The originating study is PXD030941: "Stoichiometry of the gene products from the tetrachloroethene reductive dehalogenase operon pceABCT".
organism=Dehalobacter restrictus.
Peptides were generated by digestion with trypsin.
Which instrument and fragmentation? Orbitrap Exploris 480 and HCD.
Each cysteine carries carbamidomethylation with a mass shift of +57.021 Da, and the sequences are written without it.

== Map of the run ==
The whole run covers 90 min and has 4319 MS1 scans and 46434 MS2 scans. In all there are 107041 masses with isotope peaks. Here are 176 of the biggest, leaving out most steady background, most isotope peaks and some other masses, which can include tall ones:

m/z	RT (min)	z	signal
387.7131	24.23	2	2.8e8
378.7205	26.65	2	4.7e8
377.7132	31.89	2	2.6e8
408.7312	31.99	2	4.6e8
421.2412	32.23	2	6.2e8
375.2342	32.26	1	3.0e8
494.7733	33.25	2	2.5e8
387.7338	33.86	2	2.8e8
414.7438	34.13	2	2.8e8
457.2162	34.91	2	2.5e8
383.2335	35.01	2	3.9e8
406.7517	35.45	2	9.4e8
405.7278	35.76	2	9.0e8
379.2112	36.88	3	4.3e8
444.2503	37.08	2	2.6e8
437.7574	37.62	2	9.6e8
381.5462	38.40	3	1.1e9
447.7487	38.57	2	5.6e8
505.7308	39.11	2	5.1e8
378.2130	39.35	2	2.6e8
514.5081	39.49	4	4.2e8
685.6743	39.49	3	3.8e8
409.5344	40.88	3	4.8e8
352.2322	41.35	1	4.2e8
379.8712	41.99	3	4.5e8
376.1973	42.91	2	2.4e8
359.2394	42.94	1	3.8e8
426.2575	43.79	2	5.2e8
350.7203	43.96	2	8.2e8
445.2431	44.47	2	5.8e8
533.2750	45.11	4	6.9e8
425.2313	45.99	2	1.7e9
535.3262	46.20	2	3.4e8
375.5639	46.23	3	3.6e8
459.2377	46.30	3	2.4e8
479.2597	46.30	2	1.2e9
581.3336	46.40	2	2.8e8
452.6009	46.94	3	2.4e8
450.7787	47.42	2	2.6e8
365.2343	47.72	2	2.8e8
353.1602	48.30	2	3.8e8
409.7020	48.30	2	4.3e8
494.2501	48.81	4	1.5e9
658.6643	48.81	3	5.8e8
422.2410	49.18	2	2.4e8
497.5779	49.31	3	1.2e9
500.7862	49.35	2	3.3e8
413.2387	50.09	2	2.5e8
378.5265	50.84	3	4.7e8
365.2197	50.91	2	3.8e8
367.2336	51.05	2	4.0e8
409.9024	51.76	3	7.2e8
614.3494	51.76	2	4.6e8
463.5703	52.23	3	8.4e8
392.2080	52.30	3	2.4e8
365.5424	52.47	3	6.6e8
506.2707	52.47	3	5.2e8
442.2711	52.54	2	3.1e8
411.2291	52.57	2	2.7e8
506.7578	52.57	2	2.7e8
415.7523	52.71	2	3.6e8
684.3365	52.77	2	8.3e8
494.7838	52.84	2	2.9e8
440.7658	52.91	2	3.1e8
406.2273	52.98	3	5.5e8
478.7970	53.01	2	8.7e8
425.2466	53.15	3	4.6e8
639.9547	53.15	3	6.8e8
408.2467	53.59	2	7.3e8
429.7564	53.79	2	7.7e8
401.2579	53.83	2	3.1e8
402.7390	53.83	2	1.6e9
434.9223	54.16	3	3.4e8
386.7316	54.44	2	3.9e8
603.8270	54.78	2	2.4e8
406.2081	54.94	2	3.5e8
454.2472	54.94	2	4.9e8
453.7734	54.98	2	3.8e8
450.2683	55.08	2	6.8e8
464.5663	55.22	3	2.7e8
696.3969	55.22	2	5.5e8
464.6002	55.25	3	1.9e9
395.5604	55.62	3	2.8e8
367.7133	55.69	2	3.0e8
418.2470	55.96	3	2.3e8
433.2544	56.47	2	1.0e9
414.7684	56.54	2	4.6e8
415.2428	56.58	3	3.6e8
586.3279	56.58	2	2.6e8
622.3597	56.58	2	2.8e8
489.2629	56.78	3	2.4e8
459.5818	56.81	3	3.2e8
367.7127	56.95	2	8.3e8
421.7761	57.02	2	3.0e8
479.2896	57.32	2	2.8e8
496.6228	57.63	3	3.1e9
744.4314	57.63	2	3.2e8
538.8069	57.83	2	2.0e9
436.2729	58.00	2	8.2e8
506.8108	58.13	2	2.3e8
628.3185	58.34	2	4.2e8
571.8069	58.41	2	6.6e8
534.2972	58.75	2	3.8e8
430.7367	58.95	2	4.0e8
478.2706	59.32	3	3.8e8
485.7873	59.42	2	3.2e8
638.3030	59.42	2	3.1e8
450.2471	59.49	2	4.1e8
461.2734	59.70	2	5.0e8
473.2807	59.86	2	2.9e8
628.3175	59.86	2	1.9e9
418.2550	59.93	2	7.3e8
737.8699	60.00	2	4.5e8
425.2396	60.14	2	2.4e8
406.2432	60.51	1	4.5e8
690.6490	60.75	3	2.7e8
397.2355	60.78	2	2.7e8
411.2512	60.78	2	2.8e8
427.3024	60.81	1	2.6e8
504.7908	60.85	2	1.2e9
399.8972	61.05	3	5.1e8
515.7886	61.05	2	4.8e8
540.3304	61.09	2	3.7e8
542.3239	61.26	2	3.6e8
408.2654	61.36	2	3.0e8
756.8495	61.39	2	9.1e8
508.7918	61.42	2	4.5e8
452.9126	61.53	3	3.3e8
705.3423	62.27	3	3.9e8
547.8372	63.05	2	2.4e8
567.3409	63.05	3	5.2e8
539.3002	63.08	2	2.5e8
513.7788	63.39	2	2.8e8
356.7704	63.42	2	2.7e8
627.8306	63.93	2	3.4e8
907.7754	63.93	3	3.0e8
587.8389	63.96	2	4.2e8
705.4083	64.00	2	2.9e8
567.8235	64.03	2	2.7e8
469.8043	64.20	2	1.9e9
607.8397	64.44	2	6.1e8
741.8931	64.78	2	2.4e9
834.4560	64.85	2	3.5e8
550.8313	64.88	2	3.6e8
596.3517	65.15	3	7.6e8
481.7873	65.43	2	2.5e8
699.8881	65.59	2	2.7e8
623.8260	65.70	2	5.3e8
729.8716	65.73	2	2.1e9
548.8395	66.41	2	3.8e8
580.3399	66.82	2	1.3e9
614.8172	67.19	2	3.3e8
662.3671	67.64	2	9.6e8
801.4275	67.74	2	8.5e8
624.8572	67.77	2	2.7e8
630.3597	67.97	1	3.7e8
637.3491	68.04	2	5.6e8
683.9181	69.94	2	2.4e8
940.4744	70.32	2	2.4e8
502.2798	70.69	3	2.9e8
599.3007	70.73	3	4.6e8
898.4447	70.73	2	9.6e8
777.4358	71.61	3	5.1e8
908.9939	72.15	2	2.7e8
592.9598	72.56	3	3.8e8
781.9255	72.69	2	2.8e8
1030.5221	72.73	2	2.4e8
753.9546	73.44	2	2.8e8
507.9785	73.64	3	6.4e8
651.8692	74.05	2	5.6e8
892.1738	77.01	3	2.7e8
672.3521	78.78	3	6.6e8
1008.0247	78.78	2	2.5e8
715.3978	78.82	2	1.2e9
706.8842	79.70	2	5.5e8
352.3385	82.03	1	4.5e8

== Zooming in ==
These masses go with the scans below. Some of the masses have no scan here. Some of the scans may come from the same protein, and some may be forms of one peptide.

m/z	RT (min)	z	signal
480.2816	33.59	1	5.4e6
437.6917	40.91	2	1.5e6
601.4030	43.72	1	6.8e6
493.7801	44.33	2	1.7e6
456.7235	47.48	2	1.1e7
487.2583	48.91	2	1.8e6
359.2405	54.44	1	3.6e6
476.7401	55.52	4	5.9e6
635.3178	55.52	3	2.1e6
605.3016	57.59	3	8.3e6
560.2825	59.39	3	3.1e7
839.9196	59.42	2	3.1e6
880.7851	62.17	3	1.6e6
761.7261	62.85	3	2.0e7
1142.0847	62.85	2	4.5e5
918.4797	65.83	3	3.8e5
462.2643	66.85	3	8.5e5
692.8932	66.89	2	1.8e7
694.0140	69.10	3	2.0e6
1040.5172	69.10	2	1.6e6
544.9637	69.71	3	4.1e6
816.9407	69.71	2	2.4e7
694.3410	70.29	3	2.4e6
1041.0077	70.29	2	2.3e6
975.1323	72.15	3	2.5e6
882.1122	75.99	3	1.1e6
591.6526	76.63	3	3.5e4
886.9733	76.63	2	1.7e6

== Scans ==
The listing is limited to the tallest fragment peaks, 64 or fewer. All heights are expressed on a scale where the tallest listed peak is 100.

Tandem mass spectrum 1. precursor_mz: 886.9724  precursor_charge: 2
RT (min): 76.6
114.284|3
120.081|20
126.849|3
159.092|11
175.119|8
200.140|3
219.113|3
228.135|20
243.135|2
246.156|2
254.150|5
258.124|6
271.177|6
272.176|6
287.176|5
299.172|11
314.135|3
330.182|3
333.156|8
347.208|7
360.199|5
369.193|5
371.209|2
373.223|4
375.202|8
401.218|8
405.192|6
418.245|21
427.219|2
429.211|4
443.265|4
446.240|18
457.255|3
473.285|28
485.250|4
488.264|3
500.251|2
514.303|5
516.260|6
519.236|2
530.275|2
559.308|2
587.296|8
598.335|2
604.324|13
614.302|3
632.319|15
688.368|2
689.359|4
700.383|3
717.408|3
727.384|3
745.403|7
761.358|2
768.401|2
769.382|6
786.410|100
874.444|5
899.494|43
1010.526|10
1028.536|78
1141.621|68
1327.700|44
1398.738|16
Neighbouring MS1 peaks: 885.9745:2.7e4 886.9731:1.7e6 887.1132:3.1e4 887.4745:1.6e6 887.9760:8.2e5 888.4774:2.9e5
Hits:
#1 GGLFAWIELPTDINAR (firm, 99%)
Matched peaks: 120.081 [imm. F]; 159.092 [imm. W]; 175.119 [y1]; 200.140 [a3]; 219.113 [internal FA]; 228.135 [b3]; 243.135 [internal IE]; 246.156 [y2]; 258.124 [internal AW]; 299.172 [internal INA]; 314.135 [internal PTD]; 347.208 [a4]; 360.199 [y3]; 371.209 [internal AWI]; 375.202 [b4]; 405.192 [internal FAW]; 418.245 [a5]; 427.219 [internal LPTD]; 429.211 [internal WIE]; 446.240 [b5]; 473.285 [y4]; 500.251 [internal AWIE]; 604.324 [a6]; 614.302 [b6-H2O]; 632.319 [b6]; 689.359 [y6]; 717.408 [a7]; 745.403 [b7]; 768.401 [y7-H2O]; 769.382 [y7-NH3]; 786.410 [y7]; 874.444 [b8]; 899.494 [y8]; 1010.526 [y9-H2O]; 1028.536 [y9]; 1141.621 [y10]; 1327.700 [y11]; 1398.738 [y12]

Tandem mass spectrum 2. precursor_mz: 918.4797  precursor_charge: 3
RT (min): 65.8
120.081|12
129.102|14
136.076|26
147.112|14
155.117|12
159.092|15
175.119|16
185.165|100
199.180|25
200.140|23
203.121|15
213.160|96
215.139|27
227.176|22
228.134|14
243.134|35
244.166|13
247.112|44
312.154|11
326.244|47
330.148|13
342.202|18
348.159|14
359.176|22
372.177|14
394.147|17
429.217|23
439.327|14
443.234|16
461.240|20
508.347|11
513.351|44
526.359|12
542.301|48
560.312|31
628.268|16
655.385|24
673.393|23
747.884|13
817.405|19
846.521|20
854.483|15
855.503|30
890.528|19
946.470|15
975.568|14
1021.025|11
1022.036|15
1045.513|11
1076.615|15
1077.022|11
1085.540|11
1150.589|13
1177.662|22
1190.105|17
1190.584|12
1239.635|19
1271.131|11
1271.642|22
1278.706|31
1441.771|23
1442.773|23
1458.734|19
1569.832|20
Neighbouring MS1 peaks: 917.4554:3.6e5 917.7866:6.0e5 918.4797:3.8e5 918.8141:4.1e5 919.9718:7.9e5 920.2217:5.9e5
Hits:
#1 IVLEEEGTEALQYTTTEGYLPLRK (firm, 99%)
Matched peaks: 129.102 [y1-H2O]; 136.076 [imm. Y]; 147.112 [y1]; 185.165 [a2]; 200.140 [y3-NH3²⁺]; 213.160 [b2]; 326.244 [b3]; 342.202 [internal VLE]; 372.177 [internal LEE]; 513.351 [y4]; 846.521 [y7]; 975.568 [y8]; 1021.025 [y18²⁺]; 1076.615 [y9]; 1177.662 [y10]; 1271.131 [y22²⁺]; 1271.642 [y22²⁺ isotope]; 1278.706 [y11]; 1441.771 [y12]; 1442.773 [y12 isotope]; 1569.832 [y13]

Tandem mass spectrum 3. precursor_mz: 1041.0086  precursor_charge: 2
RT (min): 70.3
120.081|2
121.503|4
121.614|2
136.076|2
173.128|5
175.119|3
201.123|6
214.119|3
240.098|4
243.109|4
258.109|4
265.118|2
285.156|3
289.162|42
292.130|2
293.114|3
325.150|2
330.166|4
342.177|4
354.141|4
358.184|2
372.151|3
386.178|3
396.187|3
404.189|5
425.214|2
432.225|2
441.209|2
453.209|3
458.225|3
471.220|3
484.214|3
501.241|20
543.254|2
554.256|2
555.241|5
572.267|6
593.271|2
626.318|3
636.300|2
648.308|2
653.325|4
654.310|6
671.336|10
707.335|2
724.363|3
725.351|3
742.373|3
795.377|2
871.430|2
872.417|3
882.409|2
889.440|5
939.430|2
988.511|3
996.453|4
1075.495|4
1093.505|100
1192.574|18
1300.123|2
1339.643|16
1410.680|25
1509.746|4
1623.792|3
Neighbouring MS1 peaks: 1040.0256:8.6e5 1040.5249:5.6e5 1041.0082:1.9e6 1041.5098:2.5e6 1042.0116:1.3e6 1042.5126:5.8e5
Hits:
#1 SLEQNVAFVPGGSFFPN[+0.9840]GGR (firm, 99%)
Matched peaks: 120.081 [imm. F]; 173.128 [a2]; 175.119 [y1]; 201.123 [b2]; 214.119 [internal NV]; 240.098 [internal EQ-H2O]; 243.109 [internal QN]; 258.109 [internal EQ]; 285.156 [internal NVA]; 289.162 [y3]; 292.130 [internal GSF]; 330.166 [b3]; 342.177 [internal QNV]; 354.141 [internal EQN-H2O]; 372.151 [internal EQN]; 386.178 [y4-H2O]; 404.189 [y4]; 432.225 [internal NVAF]; 458.225 [b4]; 471.220 [internal EQNV]; 484.214 [y5-NH3]; 501.241 [y5]; 554.256 [b5-H2O]; 555.241 [b5-NH3]; 572.267 [b5]; 593.271 [internal PGGSFF]; 648.308 [y6]; 653.325 [b6-H2O]; 654.310 [b6-NH3]; 671.336 [b6]; 724.363 [b7-H2O]; 725.351 [b7-NH3]; 742.373 [b7]; 795.377 [y7]; 871.430 [b8-H2O]; 872.417 [b8-NH3]; 882.409 [y8]; 889.440 [b8]; 939.430 [y9]; 988.511 [b9]; 996.453 [y10]; 1075.495 [y11-H2O]; 1093.505 [y11]; 1192.574 [y12]; 1339.643 [y13]; 1410.680 [y14]; 1509.746 [y15]; 1623.792 [y16]

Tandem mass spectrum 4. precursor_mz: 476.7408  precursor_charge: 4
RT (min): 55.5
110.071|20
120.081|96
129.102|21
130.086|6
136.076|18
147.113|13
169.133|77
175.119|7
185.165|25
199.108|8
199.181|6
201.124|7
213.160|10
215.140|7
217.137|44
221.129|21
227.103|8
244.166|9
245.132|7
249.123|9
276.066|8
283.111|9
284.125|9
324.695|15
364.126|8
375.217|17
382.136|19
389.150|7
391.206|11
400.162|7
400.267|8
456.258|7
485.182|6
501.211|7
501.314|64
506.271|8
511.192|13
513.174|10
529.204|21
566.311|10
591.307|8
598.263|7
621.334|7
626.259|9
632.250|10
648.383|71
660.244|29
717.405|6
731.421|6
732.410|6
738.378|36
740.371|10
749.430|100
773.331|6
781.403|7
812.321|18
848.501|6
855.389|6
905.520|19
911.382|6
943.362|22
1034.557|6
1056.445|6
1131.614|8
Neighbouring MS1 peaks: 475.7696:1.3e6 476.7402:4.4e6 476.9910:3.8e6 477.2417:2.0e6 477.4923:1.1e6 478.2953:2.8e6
Hits:
#1 LMEDHFPEGVTFTRPK (firm, 99%)
Matched peaks: 110.071 [imm. H]; 120.081 [imm. F]; 129.102 [y1-H2O]; 130.086 [y1-NH3]; 147.113 [y1]; 199.108 [internal PE-CO]; 201.124 [internal VT]; 217.137 [a2]; 221.129 [internal TF-CO]; 227.103 [internal PE]; 244.166 [y2]; 245.132 [b2]; 249.123 [internal TF]; 284.125 [internal PEG]; 324.695 [y5²⁺]; 364.126 [internal EDH-H2O]; 375.217 [y6²⁺]; 382.136 [internal EDH]; 400.162 [internal DHF]; 400.267 [y3]; 501.314 [y4]; 506.271 [internal TFTR]; 513.174 [internal MEDH]; 529.204 [internal EDHF]; 566.311 [y10²⁺]; 598.263 [a5]; 626.259 [b5]; 648.383 [y5]; 731.421 [y6-H2O]; 732.410 [y6-NH3]; 749.430 [y6]; 773.331 [b6]; 848.501 [y7]; 905.520 [y8]; 1034.557 [y9]; 1056.445 [b9]; 1131.614 [y10]

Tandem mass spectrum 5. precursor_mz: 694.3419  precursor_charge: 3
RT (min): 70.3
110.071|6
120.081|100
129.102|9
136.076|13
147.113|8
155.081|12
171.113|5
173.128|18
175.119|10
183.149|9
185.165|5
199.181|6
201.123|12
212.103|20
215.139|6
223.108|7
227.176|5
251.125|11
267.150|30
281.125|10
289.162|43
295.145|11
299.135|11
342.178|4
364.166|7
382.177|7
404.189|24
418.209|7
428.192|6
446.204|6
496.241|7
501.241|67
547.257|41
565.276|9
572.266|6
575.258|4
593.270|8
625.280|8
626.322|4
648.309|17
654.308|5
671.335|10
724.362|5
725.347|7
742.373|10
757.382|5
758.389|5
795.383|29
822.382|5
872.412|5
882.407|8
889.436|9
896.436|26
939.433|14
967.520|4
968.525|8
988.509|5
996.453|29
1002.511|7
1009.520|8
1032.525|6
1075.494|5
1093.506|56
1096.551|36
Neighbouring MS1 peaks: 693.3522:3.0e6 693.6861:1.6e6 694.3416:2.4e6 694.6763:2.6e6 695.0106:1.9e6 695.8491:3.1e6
The same neutral mass as scan 3, in a different charge state and at about the same time. The peaks in common include scan 3's y4, y5, y6, y7, y8, y9, y10 and y11.
Hits:
#1 SLEQNVAFVPGGSFFPN[+0.9840]GGR (firm, 99%)
Matched peaks: 120.081 [imm. F]; 155.081 [internal PG]; 171.113 [internal VA]; 173.128 [a2]; 175.119 [y1]; 201.123 [b2]; 212.103 [internal PGG]; 251.125 [y5²⁺]; 267.150 [internal FF-CO]; 289.162 [y3]; 295.145 [internal FF]; 299.135 [internal PGGS]; 342.178 [internal QNV]; 364.166 [internal SFF-H2O]; 382.177 [internal SFF]; 404.189 [y4]; 446.204 [internal PGGSF]; 501.241 [y5]; 547.257 [y11²⁺]; 572.266 [b5]; 593.270 [internal PGGSFF]; 648.309 [y6]; 654.308 [b6-NH3]; 671.335 [b6]; 724.362 [b7-H2O]; 725.347 [b7-NH3]; 742.373 [b7]; 795.383 [y7]; 872.412 [b8-NH3]; 882.407 [y8]; 889.436 [b8]; 939.433 [y9]; 988.509 [b9]; 996.453 [y10]; 1075.494 [y11-H2O]; 1093.506 [y11]

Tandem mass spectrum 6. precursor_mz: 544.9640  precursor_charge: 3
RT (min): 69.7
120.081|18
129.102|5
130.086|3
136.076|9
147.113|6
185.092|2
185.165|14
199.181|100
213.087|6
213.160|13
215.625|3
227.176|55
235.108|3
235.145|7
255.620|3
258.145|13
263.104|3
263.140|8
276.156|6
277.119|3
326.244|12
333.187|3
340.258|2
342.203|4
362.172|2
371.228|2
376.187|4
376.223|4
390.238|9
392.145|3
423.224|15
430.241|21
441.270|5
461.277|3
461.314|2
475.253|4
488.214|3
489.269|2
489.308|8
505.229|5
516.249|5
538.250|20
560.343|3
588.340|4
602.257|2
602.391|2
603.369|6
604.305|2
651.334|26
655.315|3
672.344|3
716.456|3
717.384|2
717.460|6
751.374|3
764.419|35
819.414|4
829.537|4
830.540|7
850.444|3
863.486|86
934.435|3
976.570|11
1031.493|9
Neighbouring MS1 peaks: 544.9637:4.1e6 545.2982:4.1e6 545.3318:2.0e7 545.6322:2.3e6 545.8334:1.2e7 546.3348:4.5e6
Hits:
#1 LIYVIPDFQNPTGR (firm, 99%)
Matched peaks: 120.081 [imm. F]; 136.076 [imm. Y]; 199.181 [a2]; 215.625 [y4²⁺]; 227.176 [b2]; 333.187 [y3]; 376.223 [internal IYV]; 390.238 [b3]; 430.241 [y4]; 461.314 [a4]; 488.214 [internal PDFQ]; 489.308 [b4]; 516.249 [y9²⁺]; 602.257 [internal PDFQN]; 602.391 [b5]; 655.315 [y6-NH3]; 672.344 [y6]; 819.414 [y7]; 934.435 [y8]; 1031.493 [y9]
Probably co-isolated: SGILILLETK [z=2] - 147.113 [y1]; 258.145 [b3]; 371.228 [b4]; 603.369 [y5]; 716.456 [y6]; 829.537 [y7]

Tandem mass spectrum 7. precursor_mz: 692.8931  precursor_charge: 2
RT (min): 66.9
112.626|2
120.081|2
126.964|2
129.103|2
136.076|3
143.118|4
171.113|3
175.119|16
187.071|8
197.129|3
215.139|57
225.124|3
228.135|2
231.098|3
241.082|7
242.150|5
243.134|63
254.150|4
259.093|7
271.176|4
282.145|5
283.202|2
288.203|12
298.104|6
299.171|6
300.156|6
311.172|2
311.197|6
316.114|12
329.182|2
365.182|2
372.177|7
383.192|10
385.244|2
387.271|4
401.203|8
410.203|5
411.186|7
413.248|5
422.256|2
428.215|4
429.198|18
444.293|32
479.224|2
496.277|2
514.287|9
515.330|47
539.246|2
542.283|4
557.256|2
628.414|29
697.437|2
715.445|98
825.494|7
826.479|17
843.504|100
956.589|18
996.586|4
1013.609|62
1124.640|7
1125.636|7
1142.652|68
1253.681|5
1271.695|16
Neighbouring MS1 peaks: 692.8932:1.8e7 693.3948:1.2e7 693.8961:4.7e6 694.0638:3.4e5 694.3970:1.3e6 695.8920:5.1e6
Hits:
#1 IEEGLQSLAGVLR (firm, 99%)
Matched peaks: 143.118 [internal GL-CO]; 171.113 [internal GL]; 175.119 [y1]; 187.071 [internal EG]; 215.139 [a2]; 225.124 [b2-H2O]; 228.135 [internal AGV]; 231.098 [internal EE-CO]; 241.082 [internal EE-H2O]; 242.150 [internal LQ]; 243.134 [b2]; 259.093 [internal EE]; 271.176 [y2-NH3]; 282.145 [internal EGL-H2O]; 288.203 [y2]; 298.104 [internal EEG-H2O]; 299.171 [internal GLQ]; 300.156 [internal EGL]; 311.172 [internal LQS-H2O]; 316.114 [internal EEG]; 329.182 [internal LQS]; 372.177 [b3]; 387.271 [y3]; 401.203 [a4]; 411.186 [b4-H2O]; 413.248 [y8-H2O²⁺]; 422.256 [y8²⁺]; 428.215 [internal EGLQ]; 429.198 [b4]; 444.293 [y4]; 514.287 [a5]; 515.330 [y5]; 542.283 [b5]; 628.414 [y6]; 697.437 [y7-H2O]; 715.445 [y7]; 825.494 [y8-H2O]; 826.479 [y8-NH3]; 843.504 [y8]; 956.589 [y9]; 996.586 [y10-NH3]; 1013.609 [y10]; 1124.640 [y11-H2O]; 1125.636 [y11-NH3]; 1142.652 [y11]; 1253.681 [y12-H2O]; 1271.695 [y12]

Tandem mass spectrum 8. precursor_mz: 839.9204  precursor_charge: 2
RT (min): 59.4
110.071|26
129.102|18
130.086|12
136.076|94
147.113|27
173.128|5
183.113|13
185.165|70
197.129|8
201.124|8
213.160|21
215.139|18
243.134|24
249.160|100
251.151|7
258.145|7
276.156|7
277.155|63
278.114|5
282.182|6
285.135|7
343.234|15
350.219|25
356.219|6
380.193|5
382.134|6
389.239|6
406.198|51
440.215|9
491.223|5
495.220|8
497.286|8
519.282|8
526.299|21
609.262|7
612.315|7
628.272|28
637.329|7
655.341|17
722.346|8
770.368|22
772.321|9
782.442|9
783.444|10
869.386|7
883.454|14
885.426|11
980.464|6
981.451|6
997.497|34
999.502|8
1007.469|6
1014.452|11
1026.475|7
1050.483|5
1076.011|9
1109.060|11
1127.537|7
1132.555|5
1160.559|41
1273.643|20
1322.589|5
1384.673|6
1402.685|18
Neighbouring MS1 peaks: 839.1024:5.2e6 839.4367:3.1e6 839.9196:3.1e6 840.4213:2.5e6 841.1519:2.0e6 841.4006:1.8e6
Hits:
#1 YLELYNIDEHIEK (firm, 99%)
Matched peaks: 110.071 [imm. H]; 129.102 [y1-H2O]; 130.086 [y1-NH3]; 136.076 [imm. Y]; 147.113 [y1]; 215.139 [internal LE-CO]; 243.134 [internal LE]; 249.160 [a2]; 251.151 [internal HI]; 258.145 [y2-H2O]; 276.156 [y2]; 277.155 [b2]; 278.114 [internal YN]; 356.219 [internal LEL]; 380.193 [internal EHI]; 382.134 [internal DEH]; 389.239 [y3]; 406.198 [b3]; 495.220 [internal IDEH]; 519.282 [b4]; 526.299 [y4]; 637.329 [y10²⁺]; 655.341 [y5]; 770.368 [y6]; 883.454 [y7]; 980.464 [y8-NH3]; 997.497 [y8]; 1007.469 [b8-NH3]; 1160.559 [y9]; 1273.643 [y10]; 1384.673 [y11-H2O]; 1402.685 [y11]

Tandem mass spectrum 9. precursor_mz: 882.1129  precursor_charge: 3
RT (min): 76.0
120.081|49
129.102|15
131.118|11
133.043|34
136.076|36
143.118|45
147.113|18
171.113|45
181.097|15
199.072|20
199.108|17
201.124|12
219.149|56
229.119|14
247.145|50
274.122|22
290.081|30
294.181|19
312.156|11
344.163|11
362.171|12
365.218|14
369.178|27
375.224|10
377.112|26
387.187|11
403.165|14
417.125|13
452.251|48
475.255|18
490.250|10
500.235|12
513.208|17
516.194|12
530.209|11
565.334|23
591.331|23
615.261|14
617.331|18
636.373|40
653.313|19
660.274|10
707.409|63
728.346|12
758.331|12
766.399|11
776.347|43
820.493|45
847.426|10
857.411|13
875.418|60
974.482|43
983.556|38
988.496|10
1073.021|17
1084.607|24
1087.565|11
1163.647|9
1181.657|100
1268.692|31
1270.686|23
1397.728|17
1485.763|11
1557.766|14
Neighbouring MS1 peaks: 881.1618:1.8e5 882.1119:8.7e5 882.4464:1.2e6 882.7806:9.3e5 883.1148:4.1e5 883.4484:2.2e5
Hits:
#1 VFLDEGDVVLCESPTYLAAISAFK (firm, 99%)
Matched peaks: 120.081 [imm. F]; 129.102 [y1-H2O]; 133.043 [imm. C(cam)]; 136.076 [imm. Y]; 147.113 [y1]; 181.097 [internal PT-H2O]; 199.108 [internal PT]; 201.124 [internal IS]; 219.149 [a2]; 229.119 [internal LD]; 247.145 [b2]; 274.122 [internal LC]; 290.081 [internal CE]; 294.181 [y2]; 344.163 [internal PTY-H2O]; 362.171 [internal PTY]; 365.218 [y3]; 377.112 [internal CES]; 403.165 [internal LCE]; 417.125 [internal DEGD]; 452.251 [y4]; 475.255 [b4]; 565.334 [y5]; 591.331 [y11²⁺]; 617.331 [internal PTYLAA]; 636.373 [y6]; 707.409 [y7]; 758.331 [b7-H2O]; 776.347 [b7]; 820.493 [y8]; 857.411 [b8-H2O]; 875.418 [b8]; 974.482 [b9]; 983.556 [y9]; 1084.607 [y10]; 1087.565 [b10]; 1163.647 [y11-H2O]; 1181.657 [y11]; 1268.692 [y12]; 1397.728 [y13]; 1557.766 [y14]
Probably co-isolated: GLESIPYDHFGSAPFFLIYDLDK [z=3] - 171.113 [b2]; 375.224 [y3]; 387.187 [b4]; 490.250 [y4]; 653.313 [y5]; 766.399 [y6]; 1485.763 [y13]

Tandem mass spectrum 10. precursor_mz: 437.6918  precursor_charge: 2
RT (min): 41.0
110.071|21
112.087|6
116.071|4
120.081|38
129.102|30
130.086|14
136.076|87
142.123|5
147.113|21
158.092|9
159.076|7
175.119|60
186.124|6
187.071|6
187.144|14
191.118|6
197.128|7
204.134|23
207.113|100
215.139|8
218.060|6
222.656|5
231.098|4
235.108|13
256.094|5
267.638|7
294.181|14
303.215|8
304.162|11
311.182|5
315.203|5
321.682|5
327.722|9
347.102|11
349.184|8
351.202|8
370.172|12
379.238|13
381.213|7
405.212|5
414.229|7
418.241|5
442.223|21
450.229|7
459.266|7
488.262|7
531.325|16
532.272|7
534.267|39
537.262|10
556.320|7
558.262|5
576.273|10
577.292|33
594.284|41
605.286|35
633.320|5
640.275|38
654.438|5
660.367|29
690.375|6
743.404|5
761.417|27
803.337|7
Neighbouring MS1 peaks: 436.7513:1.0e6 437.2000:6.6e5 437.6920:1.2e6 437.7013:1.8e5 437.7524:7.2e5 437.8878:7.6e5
Hits:
#1 AYGCEFK (good, 95%)
Matched peaks: 120.081 [imm. F]; 129.102 [y1-H2O]; 130.086 [y1-NH3]; 136.076 [imm. Y]; 147.113 [y1]; 207.113 [a2]; 235.108 [b2]; 294.181 [y2]; 347.102 [internal GCE]; 405.212 [y3-H2O]; 640.275 [y5]; 803.337 [y6]
Probably co-isolated: RPGMYIGSTSSR [z=3] - 175.119 [y1]; 311.182 [b3]; 349.184 [y3]; 442.223 [b4]; 450.229 [y4]; 537.262 [y5]; 594.284 [y6]; 605.286 [b5]

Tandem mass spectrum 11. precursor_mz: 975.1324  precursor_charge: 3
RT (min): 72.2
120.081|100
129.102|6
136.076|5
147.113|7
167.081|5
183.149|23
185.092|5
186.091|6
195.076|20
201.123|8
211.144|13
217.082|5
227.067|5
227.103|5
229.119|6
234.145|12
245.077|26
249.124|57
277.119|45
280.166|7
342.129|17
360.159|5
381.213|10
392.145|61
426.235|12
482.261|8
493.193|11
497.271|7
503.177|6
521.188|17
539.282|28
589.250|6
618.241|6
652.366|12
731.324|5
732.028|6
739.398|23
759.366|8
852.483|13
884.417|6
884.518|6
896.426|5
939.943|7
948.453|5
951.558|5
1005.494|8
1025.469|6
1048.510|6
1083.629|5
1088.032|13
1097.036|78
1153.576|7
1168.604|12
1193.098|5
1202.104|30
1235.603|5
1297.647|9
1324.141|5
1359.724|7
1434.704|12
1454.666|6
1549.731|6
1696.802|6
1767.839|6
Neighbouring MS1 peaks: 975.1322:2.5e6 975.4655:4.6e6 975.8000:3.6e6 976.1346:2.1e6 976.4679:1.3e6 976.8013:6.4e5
Hits:
#1 FEDEPLPSLQAFDHEGCVLSLGTFSK (firm, 99%)
Matched peaks: 120.081 [imm. F]; 129.102 [y1-H2O]; 147.113 [y1]; 167.081 [internal PS-H2O]; 183.149 [internal PL-CO]; 185.092 [internal PS]; 201.123 [internal SL]; 211.144 [internal PL]; 217.082 [internal ED-CO]; 227.067 [internal ED-H2O]; 227.103 [internal EP]; 234.145 [y2]; 245.077 [internal ED]; 249.124 [a2]; 277.119 [b2]; 342.129 [internal DEP]; 381.213 [y3]; 392.145 [b3]; 426.235 [internal PSLQ]; 482.261 [y4]; 493.193 [a4]; 497.271 [internal PSLQA]; 503.177 [b4-H2O]; 521.188 [b4]; 539.282 [y5]; 618.241 [b5]; 652.366 [y6]; 731.324 [b6]; 739.398 [y7]; 852.483 [y8]; 884.417 [y16²⁺]; 939.943 [y17-NH3²⁺]; 948.453 [y17²⁺]; 951.558 [y9]; 1048.510 [y19²⁺]; 1088.032 [y20-H2O²⁺]; 1097.036 [y20²⁺]; 1153.576 [y21²⁺]; 1168.604 [y11]; 1193.098 [y22-H2O²⁺]; 1202.104 [y22²⁺]; 1297.647 [y12]; 1324.141 [y24²⁺]; 1434.704 [y13]; 1549.731 [y14]; 1696.802 [y15]; 1767.839 [y16]

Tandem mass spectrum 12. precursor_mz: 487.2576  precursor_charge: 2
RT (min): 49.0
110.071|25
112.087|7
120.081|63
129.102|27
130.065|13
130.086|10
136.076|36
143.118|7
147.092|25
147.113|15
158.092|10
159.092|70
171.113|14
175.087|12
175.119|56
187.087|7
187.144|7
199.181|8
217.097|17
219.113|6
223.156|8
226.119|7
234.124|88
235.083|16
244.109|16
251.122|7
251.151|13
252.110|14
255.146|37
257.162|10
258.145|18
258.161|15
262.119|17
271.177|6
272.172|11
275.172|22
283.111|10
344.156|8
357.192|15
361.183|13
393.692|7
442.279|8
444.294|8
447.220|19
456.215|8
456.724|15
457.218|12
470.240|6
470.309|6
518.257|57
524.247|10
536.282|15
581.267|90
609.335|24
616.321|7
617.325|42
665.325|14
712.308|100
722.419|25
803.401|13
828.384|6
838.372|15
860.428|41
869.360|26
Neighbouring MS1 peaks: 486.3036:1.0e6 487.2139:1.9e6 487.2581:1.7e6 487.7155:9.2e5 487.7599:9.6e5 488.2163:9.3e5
Hits:
#1 IGWVAGDQK (firm, 99%)
Matched peaks: 129.102 [y1-H2O]; 130.086 [y1-NH3]; 143.118 [a2]; 147.113 [y1]; 159.092 [imm. W]; 171.113 [b2]; 257.162 [y2-H2O]; 258.145 [y2-NH3]; 275.172 [y2]; 357.192 [b3]; 393.692 [y7-NH3²⁺]; 447.220 [y4]; 518.257 [y5]; 617.325 [y6]; 803.401 [y7]; 860.428 [y8]
Probably co-isolated: NFMGYGER [z=2] - 175.119 [y1]; 262.119 [b2]; 361.183 [y3]; 524.247 [y4]; 581.267 [y5]; 712.308 [y6]

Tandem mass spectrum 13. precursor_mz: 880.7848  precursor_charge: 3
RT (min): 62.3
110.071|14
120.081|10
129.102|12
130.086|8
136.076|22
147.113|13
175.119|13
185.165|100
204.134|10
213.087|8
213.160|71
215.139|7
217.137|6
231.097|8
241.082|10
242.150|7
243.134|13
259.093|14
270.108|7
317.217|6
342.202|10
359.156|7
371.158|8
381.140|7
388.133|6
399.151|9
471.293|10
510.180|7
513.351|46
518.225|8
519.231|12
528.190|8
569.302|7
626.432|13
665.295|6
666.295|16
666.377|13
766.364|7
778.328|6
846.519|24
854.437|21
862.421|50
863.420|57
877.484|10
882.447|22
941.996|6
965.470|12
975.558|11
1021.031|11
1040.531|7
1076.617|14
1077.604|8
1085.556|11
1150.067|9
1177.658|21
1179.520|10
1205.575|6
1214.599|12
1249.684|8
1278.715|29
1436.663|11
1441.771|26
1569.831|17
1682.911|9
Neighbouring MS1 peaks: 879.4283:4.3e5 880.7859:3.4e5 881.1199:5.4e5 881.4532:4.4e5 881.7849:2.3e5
Relative to scan 2, the neutral mass is about 113.08 Da lighter. Recurring here: scan 2's y7, y8, y9, y10, y11, y12, y13 and y18²⁺. Moved by the same mass, divided by the ion's charge: that scan's b3 to 213.160 (b2 here), y22²⁺ to 1214.599 (y21²⁺ here).
Hits:
#1 VLEEEGTEALQYTTTEGYLPLRK (firm, 99%)
Matched peaks: 129.102 [y1-H2O]; 130.086 [y1-NH3]; 136.076 [imm. Y]; 147.113 [y1]; 185.165 [a2]; 213.087 [internal TE-H2O]; 213.160 [b2]; 215.139 [internal LE-CO]; 231.097 [internal TE]; 241.082 [internal EE-H2O]; 242.150 [internal LQ]; 243.134 [internal LE]; 259.093 [internal EE]; 342.202 [b3]; 359.156 [internal GTEA]; 388.133 [internal EEE]; 513.351 [y4]; 626.432 [y5]; 846.519 [y7]; 877.484 [y15²⁺]; 941.996 [y16²⁺]; 975.558 [y8]; 1021.031 [y18²⁺]; 1076.617 [y9]; 1085.556 [y19²⁺]; 1150.067 [y20²⁺]; 1177.658 [y10]; 1214.599 [y21²⁺]; 1278.715 [y11]; 1441.771 [y12]; 1569.831 [y13]; 1682.911 [y14]

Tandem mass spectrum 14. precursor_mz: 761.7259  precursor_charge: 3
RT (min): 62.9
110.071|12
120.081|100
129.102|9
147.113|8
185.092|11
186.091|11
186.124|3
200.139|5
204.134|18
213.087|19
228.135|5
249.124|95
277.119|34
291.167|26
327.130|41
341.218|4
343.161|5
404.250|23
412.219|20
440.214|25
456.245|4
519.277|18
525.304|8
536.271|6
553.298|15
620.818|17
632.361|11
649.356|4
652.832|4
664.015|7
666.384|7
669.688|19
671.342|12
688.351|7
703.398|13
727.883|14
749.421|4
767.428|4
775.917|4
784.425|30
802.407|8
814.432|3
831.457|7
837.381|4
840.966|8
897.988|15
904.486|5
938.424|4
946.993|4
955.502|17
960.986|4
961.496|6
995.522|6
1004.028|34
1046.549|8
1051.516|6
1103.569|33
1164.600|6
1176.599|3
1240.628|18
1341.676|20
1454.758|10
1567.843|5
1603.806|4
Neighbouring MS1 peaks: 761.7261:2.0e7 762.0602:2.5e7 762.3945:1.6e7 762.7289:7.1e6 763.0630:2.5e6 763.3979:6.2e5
Hits:
#1 FEPDNILLTHGSQQALDLSGK (firm, 99%)
Matched peaks: 110.071 [imm. H]; 120.081 [imm. F]; 129.102 [y1-H2O]; 147.113 [y1]; 185.092 [internal PD-CO]; 186.124 [y2-H2O]; 200.139 [internal NI-CO]; 204.134 [y2]; 213.087 [internal PD]; 228.135 [internal NI]; 249.124 [a2]; 277.119 [b2]; 291.167 [y3]; 327.130 [internal PDN]; 341.218 [internal NIL]; 343.161 [internal DNI]; 404.250 [y4]; 440.214 [internal PDNI]; 456.245 [internal DNIL]; 519.277 [y5]; 553.298 [internal PDNIL]; 620.818 [y12²⁺]; 632.361 [y6]; 666.384 [internal PDNILL]; 669.688 [y19³⁺]; 671.342 [y13²⁺]; 703.398 [y7]; 727.883 [y14²⁺]; 775.917 [y15-NH3²⁺]; 784.425 [y15²⁺]; 814.432 [y8-NH3]; 831.457 [y8]; 840.966 [y16²⁺]; 897.988 [y17²⁺]; 946.993 [y18-NH3²⁺]; 955.502 [y18²⁺]; 995.522 [y19-NH3²⁺]; 1004.028 [y19²⁺]; 1046.549 [y10]; 1103.569 [y11]; 1240.628 [y12]; 1341.676 [y13]; 1454.758 [y14]; 1567.843 [y15]

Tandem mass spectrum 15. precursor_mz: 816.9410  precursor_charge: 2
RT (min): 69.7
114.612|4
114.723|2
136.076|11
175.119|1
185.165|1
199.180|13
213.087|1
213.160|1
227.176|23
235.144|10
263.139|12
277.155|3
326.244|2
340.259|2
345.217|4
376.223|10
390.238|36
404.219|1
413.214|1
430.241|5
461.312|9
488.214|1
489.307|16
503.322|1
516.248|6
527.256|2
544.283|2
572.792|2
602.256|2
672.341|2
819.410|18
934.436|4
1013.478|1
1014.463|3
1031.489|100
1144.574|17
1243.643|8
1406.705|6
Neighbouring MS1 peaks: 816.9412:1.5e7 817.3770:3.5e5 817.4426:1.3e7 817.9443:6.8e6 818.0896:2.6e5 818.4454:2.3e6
Same neutral mass as scan 6, at another charge and at about the same time. The peaks in common include scan 6's b3, b4, y4, y6, y7, y8, y9 and y9²⁺.
Hits:
#1 LIYVIPDFQNPTGR (firm, 99%)
Matched peaks: 136.076 [imm. Y]; 175.119 [y1]; 185.165 [internal VI-CO]; 199.180 [a2]; 213.087 [internal PD]; 213.160 [internal VI]; 227.176 [b2]; 235.144 [internal YV-CO]; 263.139 [internal YV]; 277.155 [internal IY]; 376.223 [internal IYV]; 390.238 [b3]; 413.214 [y4-NH3]; 430.241 [y4]; 461.312 [a4]; 488.214 [internal PDFQ]; 489.307 [b4]; 516.248 [y9²⁺]; 527.256 [y5-NH3]; 544.283 [y5]; 572.792 [y10²⁺]; 602.256 [internal PDFQN]; 672.341 [y6]; 819.410 [y7]; 934.436 [y8]; 1013.478 [y9-H2O]; 1014.463 [y9-NH3]; 1031.489 [y9]; 1144.574 [y10]; 1243.643 [y11]; 1406.705 [y12]

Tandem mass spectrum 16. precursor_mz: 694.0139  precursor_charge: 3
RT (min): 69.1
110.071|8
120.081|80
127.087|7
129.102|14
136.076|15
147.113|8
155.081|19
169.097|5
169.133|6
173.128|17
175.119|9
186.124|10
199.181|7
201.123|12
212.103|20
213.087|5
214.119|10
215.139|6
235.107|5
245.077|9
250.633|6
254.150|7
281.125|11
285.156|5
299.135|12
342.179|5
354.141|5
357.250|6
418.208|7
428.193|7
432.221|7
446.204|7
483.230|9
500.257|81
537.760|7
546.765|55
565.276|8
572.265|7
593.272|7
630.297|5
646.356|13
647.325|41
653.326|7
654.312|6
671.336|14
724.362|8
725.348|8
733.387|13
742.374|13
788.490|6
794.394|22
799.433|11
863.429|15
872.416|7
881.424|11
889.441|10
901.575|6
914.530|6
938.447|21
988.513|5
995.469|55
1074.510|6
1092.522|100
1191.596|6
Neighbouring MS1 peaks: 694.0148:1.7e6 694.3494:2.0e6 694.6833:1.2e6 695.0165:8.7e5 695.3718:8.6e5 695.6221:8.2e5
Compared with scan 3, this peptide measures about 0.98 Da lighter. Recurring here: scan 3's b2, b5, b6, b7, b8, b9 and y1. Moved by the same mass: that scan's y5 to 500.257, y6 to 647.325, y7 to 794.394, y8 to 881.424, y9 to 938.447.
Hits:
#1 SLEQNVAFVPGGSFFPNGGR (firm, 99%)
Matched peaks: 120.081 [imm. F]; 127.087 [internal PG-CO]; 155.081 [internal PG]; 173.128 [a2]; 175.119 [y1]; 186.124 [internal NV-CO]; 201.123 [b2]; 212.103 [internal PN]; 214.119 [internal NV]; 235.107 [internal SF]; 250.633 [y5²⁺]; 254.150 [internal VPG]; 285.156 [internal NVA]; 299.135 [internal PGGS]; 342.179 [internal QNV]; 432.221 [internal NVAF]; 446.204 [internal PGGSF]; 483.230 [y5-NH3]; 500.257 [y5]; 537.760 [y11-H2O²⁺]; 546.765 [y11²⁺]; 572.265 [b5]; 593.272 [internal PGGSFF]; 630.297 [y6-NH3]; 647.325 [y6]; 653.326 [b6-H2O]; 654.312 [b6-NH3]; 671.336 [b6]; 724.362 [b7-H2O]; 725.348 [b7-NH3]; 742.374 [b7]; 794.394 [y7]; 872.416 [b8-NH3]; 881.424 [y8]; 889.441 [b8]; 938.447 [y9]; 988.513 [b9]; 995.469 [y10]; 1074.510 [y11-H2O]; 1092.522 [y11]; 1191.596 [y12]

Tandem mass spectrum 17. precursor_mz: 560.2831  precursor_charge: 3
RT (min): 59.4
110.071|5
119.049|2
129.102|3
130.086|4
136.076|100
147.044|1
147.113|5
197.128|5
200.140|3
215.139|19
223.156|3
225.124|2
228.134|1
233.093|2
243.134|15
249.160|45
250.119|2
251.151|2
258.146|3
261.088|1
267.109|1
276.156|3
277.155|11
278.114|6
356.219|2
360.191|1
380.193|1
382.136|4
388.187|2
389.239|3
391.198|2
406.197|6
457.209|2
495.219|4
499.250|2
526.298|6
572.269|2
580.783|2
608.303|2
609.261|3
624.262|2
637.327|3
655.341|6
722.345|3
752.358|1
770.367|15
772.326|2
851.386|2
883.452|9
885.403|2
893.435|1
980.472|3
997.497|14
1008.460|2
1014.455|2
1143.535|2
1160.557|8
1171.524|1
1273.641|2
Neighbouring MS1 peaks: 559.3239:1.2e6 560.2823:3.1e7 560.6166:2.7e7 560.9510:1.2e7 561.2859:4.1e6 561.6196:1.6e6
The same neutral mass as scan 8, at another charge and at about the same time. Shared peaks include scan 8's y4, y5, y6, y7, y8, y9, y10 and y10²⁺.
Hits:
#1 YLELYNIDEHIEK (firm, 99%)
Matched peaks: 110.071 [imm. H]; 129.102 [y1-H2O]; 130.086 [y1-NH3]; 136.076 [imm. Y]; 147.113 [y1]; 200.140 [internal NI-CO]; 215.139 [internal LE-CO]; 223.156 [internal HI-CO]; 225.124 [internal LE-H2O]; 228.134 [internal NI]; 243.134 [internal LE]; 249.160 [a2]; 250.119 [internal YN-CO]; 251.151 [internal HI]; 258.146 [y2-H2O]; 267.109 [internal EH]; 276.156 [y2]; 277.155 [b2]; 278.114 [internal YN]; 356.219 [internal LEL]; 380.193 [internal EHI]; 382.136 [internal DEH]; 388.187 [b3-H2O]; 389.239 [y3]; 391.198 [internal LYN]; 406.197 [b3]; 495.219 [internal IDEH]; 499.250 [y8²⁺]; 526.298 [y4]; 572.269 [y9-NH3²⁺]; 580.783 [y9²⁺]; 637.327 [y10²⁺]; 655.341 [y5]; 752.358 [y6-H2O]; 770.367 [y6]; 883.452 [y7]; 980.472 [y8-NH3]; 997.497 [y8]; 1143.535 [y9-NH3]; 1160.557 [y9]; 1273.641 [y10]

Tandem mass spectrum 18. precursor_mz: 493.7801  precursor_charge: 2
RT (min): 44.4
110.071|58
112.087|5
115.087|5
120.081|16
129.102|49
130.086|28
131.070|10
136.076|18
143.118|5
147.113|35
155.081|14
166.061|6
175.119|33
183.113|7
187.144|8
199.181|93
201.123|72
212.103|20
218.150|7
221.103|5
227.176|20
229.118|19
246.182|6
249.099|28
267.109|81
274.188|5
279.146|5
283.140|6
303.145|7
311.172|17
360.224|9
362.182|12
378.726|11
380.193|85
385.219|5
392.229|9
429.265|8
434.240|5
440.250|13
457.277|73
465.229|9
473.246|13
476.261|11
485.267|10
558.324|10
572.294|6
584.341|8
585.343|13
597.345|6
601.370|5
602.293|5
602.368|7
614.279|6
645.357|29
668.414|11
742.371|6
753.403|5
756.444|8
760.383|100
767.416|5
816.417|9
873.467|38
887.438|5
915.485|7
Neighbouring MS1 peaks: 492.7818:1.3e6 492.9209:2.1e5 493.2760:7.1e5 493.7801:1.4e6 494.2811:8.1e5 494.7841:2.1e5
Hits:
#1 ILDSTPNVK (firm, 99%)
Matched peaks: 129.102 [y1-H2O]; 130.086 [y1-NH3]; 147.113 [y1]; 199.181 [a2]; 227.176 [b2]; 246.182 [y2]; 311.172 [internal PNV]; 360.224 [y3]; 440.250 [y4-NH3]; 457.277 [y4]; 485.267 [p-NH3²⁺]; 558.324 [y5]; 645.357 [y6]; 742.371 [y7-H2O]; 760.383 [y7]; 873.467 [y8]

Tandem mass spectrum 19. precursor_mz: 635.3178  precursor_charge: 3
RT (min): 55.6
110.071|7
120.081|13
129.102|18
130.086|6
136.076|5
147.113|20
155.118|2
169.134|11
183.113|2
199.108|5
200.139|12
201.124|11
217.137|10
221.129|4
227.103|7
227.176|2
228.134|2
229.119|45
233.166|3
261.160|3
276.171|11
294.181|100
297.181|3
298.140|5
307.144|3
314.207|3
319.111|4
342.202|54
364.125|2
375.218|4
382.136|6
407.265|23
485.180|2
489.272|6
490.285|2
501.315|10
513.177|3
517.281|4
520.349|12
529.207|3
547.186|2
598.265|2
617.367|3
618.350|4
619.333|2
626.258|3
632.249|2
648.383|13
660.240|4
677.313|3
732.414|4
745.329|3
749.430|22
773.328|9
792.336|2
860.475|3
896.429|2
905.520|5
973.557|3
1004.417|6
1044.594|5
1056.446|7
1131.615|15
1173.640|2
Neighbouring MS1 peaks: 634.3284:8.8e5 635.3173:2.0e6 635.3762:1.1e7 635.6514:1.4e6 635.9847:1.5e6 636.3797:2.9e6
The same neutral mass as scan 4, in a different charge state and at about the same time. Recurring here: scan 4's b9, y1, y4, y5, y6, y6²⁺, y8 and y10.
Hits:
#1 LMEDHFPEGVTFTRPK (firm, 99%)
Matched peaks: 110.071 [imm. H]; 120.081 [imm. F]; 129.102 [y1-H2O]; 130.086 [y1-NH3]; 147.113 [y1]; 217.137 [a2]; 364.125 [internal EDH-H2O]; 375.218 [y6²⁺]; 382.136 [internal EDH]; 501.315 [y4]; 513.177 [internal MEDH]; 529.207 [internal EDHF]; 598.265 [a5]; 626.258 [b5]; 648.383 [y5]; 745.329 [a6]; 749.430 [y6]; 773.328 [b6]; 905.520 [y8]; 1056.446 [b9]; 1131.615 [y10]

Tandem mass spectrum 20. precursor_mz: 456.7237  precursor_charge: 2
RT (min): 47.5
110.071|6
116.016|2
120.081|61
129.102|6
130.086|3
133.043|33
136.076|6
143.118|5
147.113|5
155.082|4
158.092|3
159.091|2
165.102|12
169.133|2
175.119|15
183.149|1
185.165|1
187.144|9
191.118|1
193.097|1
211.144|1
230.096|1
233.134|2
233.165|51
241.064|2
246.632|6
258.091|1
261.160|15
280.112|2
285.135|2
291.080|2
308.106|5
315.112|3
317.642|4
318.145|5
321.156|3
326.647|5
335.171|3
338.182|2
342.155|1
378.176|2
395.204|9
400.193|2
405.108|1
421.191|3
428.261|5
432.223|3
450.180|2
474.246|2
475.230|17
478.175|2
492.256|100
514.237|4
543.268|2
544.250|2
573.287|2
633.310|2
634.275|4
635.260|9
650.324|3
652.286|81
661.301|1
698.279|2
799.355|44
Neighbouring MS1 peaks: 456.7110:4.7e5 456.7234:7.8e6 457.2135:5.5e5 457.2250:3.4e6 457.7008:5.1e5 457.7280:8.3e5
Hits:
#1 IFCPGYR (firm, 99%)
Matched peaks: 120.081 [imm. F]; 133.043 [imm. C(cam)]; 136.076 [imm. Y]; 155.082 [internal PG]; 158.092 [y1-NH3]; 175.119 [y1]; 230.096 [internal CP-CO]; 233.165 [a2]; 246.632 [y4²⁺]; 258.091 [internal CP]; 261.160 [b2]; 280.112 [internal FC-CO]; 308.106 [internal FC]; 315.112 [internal CPG]; 318.145 [internal PGY]; 321.156 [y2-NH3]; 326.647 [y5²⁺]; 338.182 [y2]; 378.176 [y3-NH3]; 395.204 [y3]; 421.191 [b3]; 474.246 [y4-H2O]; 475.230 [y4-NH3]; 478.175 [internal CPGY]; 492.256 [y4]; 635.260 [y5-NH3]; 652.286 [y5]; 799.355 [y6]

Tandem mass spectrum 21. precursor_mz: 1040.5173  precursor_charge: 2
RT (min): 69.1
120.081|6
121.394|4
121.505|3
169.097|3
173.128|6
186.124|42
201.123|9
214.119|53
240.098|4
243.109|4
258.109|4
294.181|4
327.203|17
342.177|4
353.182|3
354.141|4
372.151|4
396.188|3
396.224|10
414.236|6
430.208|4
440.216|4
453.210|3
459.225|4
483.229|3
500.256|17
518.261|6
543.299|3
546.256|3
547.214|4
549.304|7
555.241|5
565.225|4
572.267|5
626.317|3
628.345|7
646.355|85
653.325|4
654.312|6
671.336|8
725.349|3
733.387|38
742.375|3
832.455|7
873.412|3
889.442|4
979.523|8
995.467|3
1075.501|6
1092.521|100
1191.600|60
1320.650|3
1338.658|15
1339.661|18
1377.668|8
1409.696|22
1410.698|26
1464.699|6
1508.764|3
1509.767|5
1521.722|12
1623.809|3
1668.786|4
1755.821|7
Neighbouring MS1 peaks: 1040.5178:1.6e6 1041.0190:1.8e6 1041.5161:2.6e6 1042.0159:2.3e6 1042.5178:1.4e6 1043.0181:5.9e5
The same neutral mass as scan 16, in a different charge state and at about the same time. Recurring here: scan 16's b5, b6, b7, b8, y5, y10, y11 and y12.
Hits:
#1 SLEQNVAFVPGGSFFPNGGR (good, 90%)
Matched peaks: 120.081 [imm. F]; 173.128 [a2]; 201.123 [b2]; 342.177 [internal QNV]; 354.141 [internal EQN-H2O]; 372.151 [internal EQN]; 440.216 [b4-H2O]; 483.229 [y5-NH3]; 500.256 [y5]; 555.241 [b5-NH3]; 572.267 [b5]; 653.325 [b6-H2O]; 654.312 [b6-NH3]; 671.336 [b6]; 725.349 [b7-NH3]; 742.375 [b7]; 889.442 [b8]; 995.467 [y10]; 1075.501 [y11-NH3]; 1092.521 [y11]; 1191.600 [y12]; 1320.650 [y13-H2O]; 1338.658 [y13]; 1339.661 [y13 isotope]; 1409.696 [y14]; 1410.698 [y14 isotope]; 1508.764 [y15]; 1509.767 [y15 isotope]

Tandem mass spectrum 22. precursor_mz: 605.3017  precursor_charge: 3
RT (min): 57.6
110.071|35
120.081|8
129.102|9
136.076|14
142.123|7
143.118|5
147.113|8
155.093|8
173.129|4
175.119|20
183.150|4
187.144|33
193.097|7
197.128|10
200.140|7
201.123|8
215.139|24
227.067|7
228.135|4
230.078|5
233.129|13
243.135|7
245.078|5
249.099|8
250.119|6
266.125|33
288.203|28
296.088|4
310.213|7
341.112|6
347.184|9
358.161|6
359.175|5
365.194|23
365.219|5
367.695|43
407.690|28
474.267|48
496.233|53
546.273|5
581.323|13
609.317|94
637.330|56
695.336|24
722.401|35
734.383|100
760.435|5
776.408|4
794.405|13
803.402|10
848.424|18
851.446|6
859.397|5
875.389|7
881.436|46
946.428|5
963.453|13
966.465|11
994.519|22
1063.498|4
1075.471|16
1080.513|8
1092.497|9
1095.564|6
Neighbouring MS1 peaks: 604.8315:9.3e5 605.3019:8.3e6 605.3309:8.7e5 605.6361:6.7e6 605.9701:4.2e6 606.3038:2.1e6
Hits:
#1 HQVMIIEDNPYGELR (firm, 99%)
Matched peaks: 110.071 [imm. H]; 136.076 [imm. Y]; 175.119 [y1]; 200.140 [internal QV-CO]; 227.067 [internal ED-H2O]; 228.135 [internal QV]; 230.078 [internal DN]; 243.135 [internal IE]; 245.078 [internal ED]; 249.099 [b2-NH3]; 266.125 [b2]; 288.203 [y2]; 347.184 [b3-H2O]; 358.161 [internal IED]; 359.175 [internal QVM]; 365.194 [b3]; 367.695 [y6²⁺]; 474.267 [y4]; 496.233 [b4]; 581.323 [a5]; 609.317 [b5]; 637.330 [y5]; 722.401 [b6]; 734.383 [y6]; 848.424 [y7]; 851.446 [b7]; 946.428 [y8-NH3]; 963.453 [y8]; 966.465 [b8]; 1075.471 [y9-NH3]; 1080.513 [b9]; 1092.497 [y9]
Probably co-isolated: LTISVSNEFAK [z=2] - 147.113 [y1]; 215.139 [b2]; 365.219 [y3]; 695.336 [y6]; 794.405 [y7]; 881.436 [y8]; 994.519 [y9]; 1095.564 [y10]

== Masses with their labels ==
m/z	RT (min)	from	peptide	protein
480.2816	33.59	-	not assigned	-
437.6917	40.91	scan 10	AYGCEFK	Aminotransferase class I/II-fold pyridoxal phosphate-dependent enzyme (A0A857DJT4)
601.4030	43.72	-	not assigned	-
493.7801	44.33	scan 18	ILDSTPNVK	Aminotransferase class I/II-fold pyridoxal phosphate-dependent enzyme (A0A857DJT4)
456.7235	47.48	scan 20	IFCPGYR	Aminotransferase class I/II-fold pyridoxal phosphate-dependent enzyme (A0A857DJT4)
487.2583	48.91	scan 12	IGWVAGDQK	Aminotransferase class I/II-fold pyridoxal phosphate-dependent enzyme (A0A857DJT4)
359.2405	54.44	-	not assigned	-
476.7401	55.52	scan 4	LMEDHFPEGVTFTRPK	Aminotransferase class I/II-fold pyridoxal phosphate-dependent enzyme (A0A857DJT4)
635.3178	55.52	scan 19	LMEDHFPEGVTFTRPK	Aminotransferase class I/II-fold pyridoxal phosphate-dependent enzyme (A0A857DJT4)
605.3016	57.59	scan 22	HQVMIIEDNPYGELR	Aminotransferase class I/II-fold pyridoxal phosphate-dependent enzyme (A0A857DJT4)
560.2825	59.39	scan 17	YLELYNIDEHIEK	Aminotransferase class I/II-fold pyridoxal phosphate-dependent enzyme (A0A857DJT4)
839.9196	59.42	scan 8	YLELYNIDEHIEK	Aminotransferase class I/II-fold pyridoxal phosphate-dependent enzyme (A0A857DJT4)
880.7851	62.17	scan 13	VLEEEGTEALQYTTTEGYLPLRK	Aminotransferase class I/II-fold pyridoxal phosphate-dependent enzyme (A0A857DJT4)
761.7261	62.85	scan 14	FEPDNILLTHGSQQALDLSGK	Aminotransferase class I/II-fold pyridoxal phosphate-dependent enzyme (A0A857DJT4)
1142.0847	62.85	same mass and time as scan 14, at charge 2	FEPDNILLTHGSQQALDLSGK	Aminotransferase class I/II-fold pyridoxal phosphate-dependent enzyme (A0A857DJT4)
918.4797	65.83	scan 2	IVLEEEGTEALQYTTTEGYLPLRK	Aminotransferase class I/II-fold pyridoxal phosphate-dependent enzyme (A0A857DJT4)
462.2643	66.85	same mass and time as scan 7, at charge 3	IEEGLQSLAGVLR	Aminotransferase class I/II-fold pyridoxal phosphate-dependent enzyme (A0A857DJT4)
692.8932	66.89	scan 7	IEEGLQSLAGVLR	Aminotransferase class I/II-fold pyridoxal phosphate-dependent enzyme (A0A857DJT4)
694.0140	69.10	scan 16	SLEQNVAFVPGGSFFPNGGR	Aminotransferase class I/II-fold pyridoxal phosphate-dependent enzyme (A0A857DJT4)
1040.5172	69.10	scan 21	SLEQNVAFVPGGSFFPNGGR	Aminotransferase class I/II-fold pyridoxal phosphate-dependent enzyme (A0A857DJT4)
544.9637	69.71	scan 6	LIYVIPDFQNPTGR	Aminotransferase class I/II-fold pyridoxal phosphate-dependent enzyme (A0A857DJT4)
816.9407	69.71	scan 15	LIYVIPDFQNPTGR	Aminotransferase class I/II-fold pyridoxal phosphate-dependent enzyme (A0A857DJT4)
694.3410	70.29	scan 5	SLEQNVAFVPGGSFFPN[+0.9840]GGR	Aminotransferase class I/II-fold pyridoxal phosphate-dependent enzyme (A0A857DJT4)
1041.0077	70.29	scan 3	SLEQNVAFVPGGSFFPN[+0.9840]GGR	Aminotransferase class I/II-fold pyridoxal phosphate-dependent enzyme (A0A857DJT4)
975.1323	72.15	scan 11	FEDEPLPSLQAFDHEGCVLSLGTFSK	Aminotransferase class I/II-fold pyridoxal phosphate-dependent enzyme (A0A857DJT4)
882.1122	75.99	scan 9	VFLDEGDVVLCESPTYLAAISAFK	Aminotransferase class I/II-fold pyridoxal phosphate-dependent enzyme (A0A857DJT4)
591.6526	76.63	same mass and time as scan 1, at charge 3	GGLFAWIELPTDINAR	Aminotransferase class I/II-fold pyridoxal phosphate-dependent enzyme (A0A857DJT4)
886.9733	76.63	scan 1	GGLFAWIELPTDINAR	Aminotransferase class I/II-fold pyridoxal phosphate-dependent enzyme (A0A857DJT4)

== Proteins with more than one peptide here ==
- Scans 1, 2, 3, 4, 5, 6, 7, 8, 9, 10, 11, 12, 13, 14, 15, 16, 17, 18, 19, 20, 21 and 22: 16 peptides of Aminotransferase class I/II-fold pyridoxal phosphate-dependent enzyme (GQ588_08270, A0A857DJT4). These scans cover residues 53-76, 90-141, 158-180, 197-253, 280-292, 307-338, 344-363 and 379-391 of its 394 residues.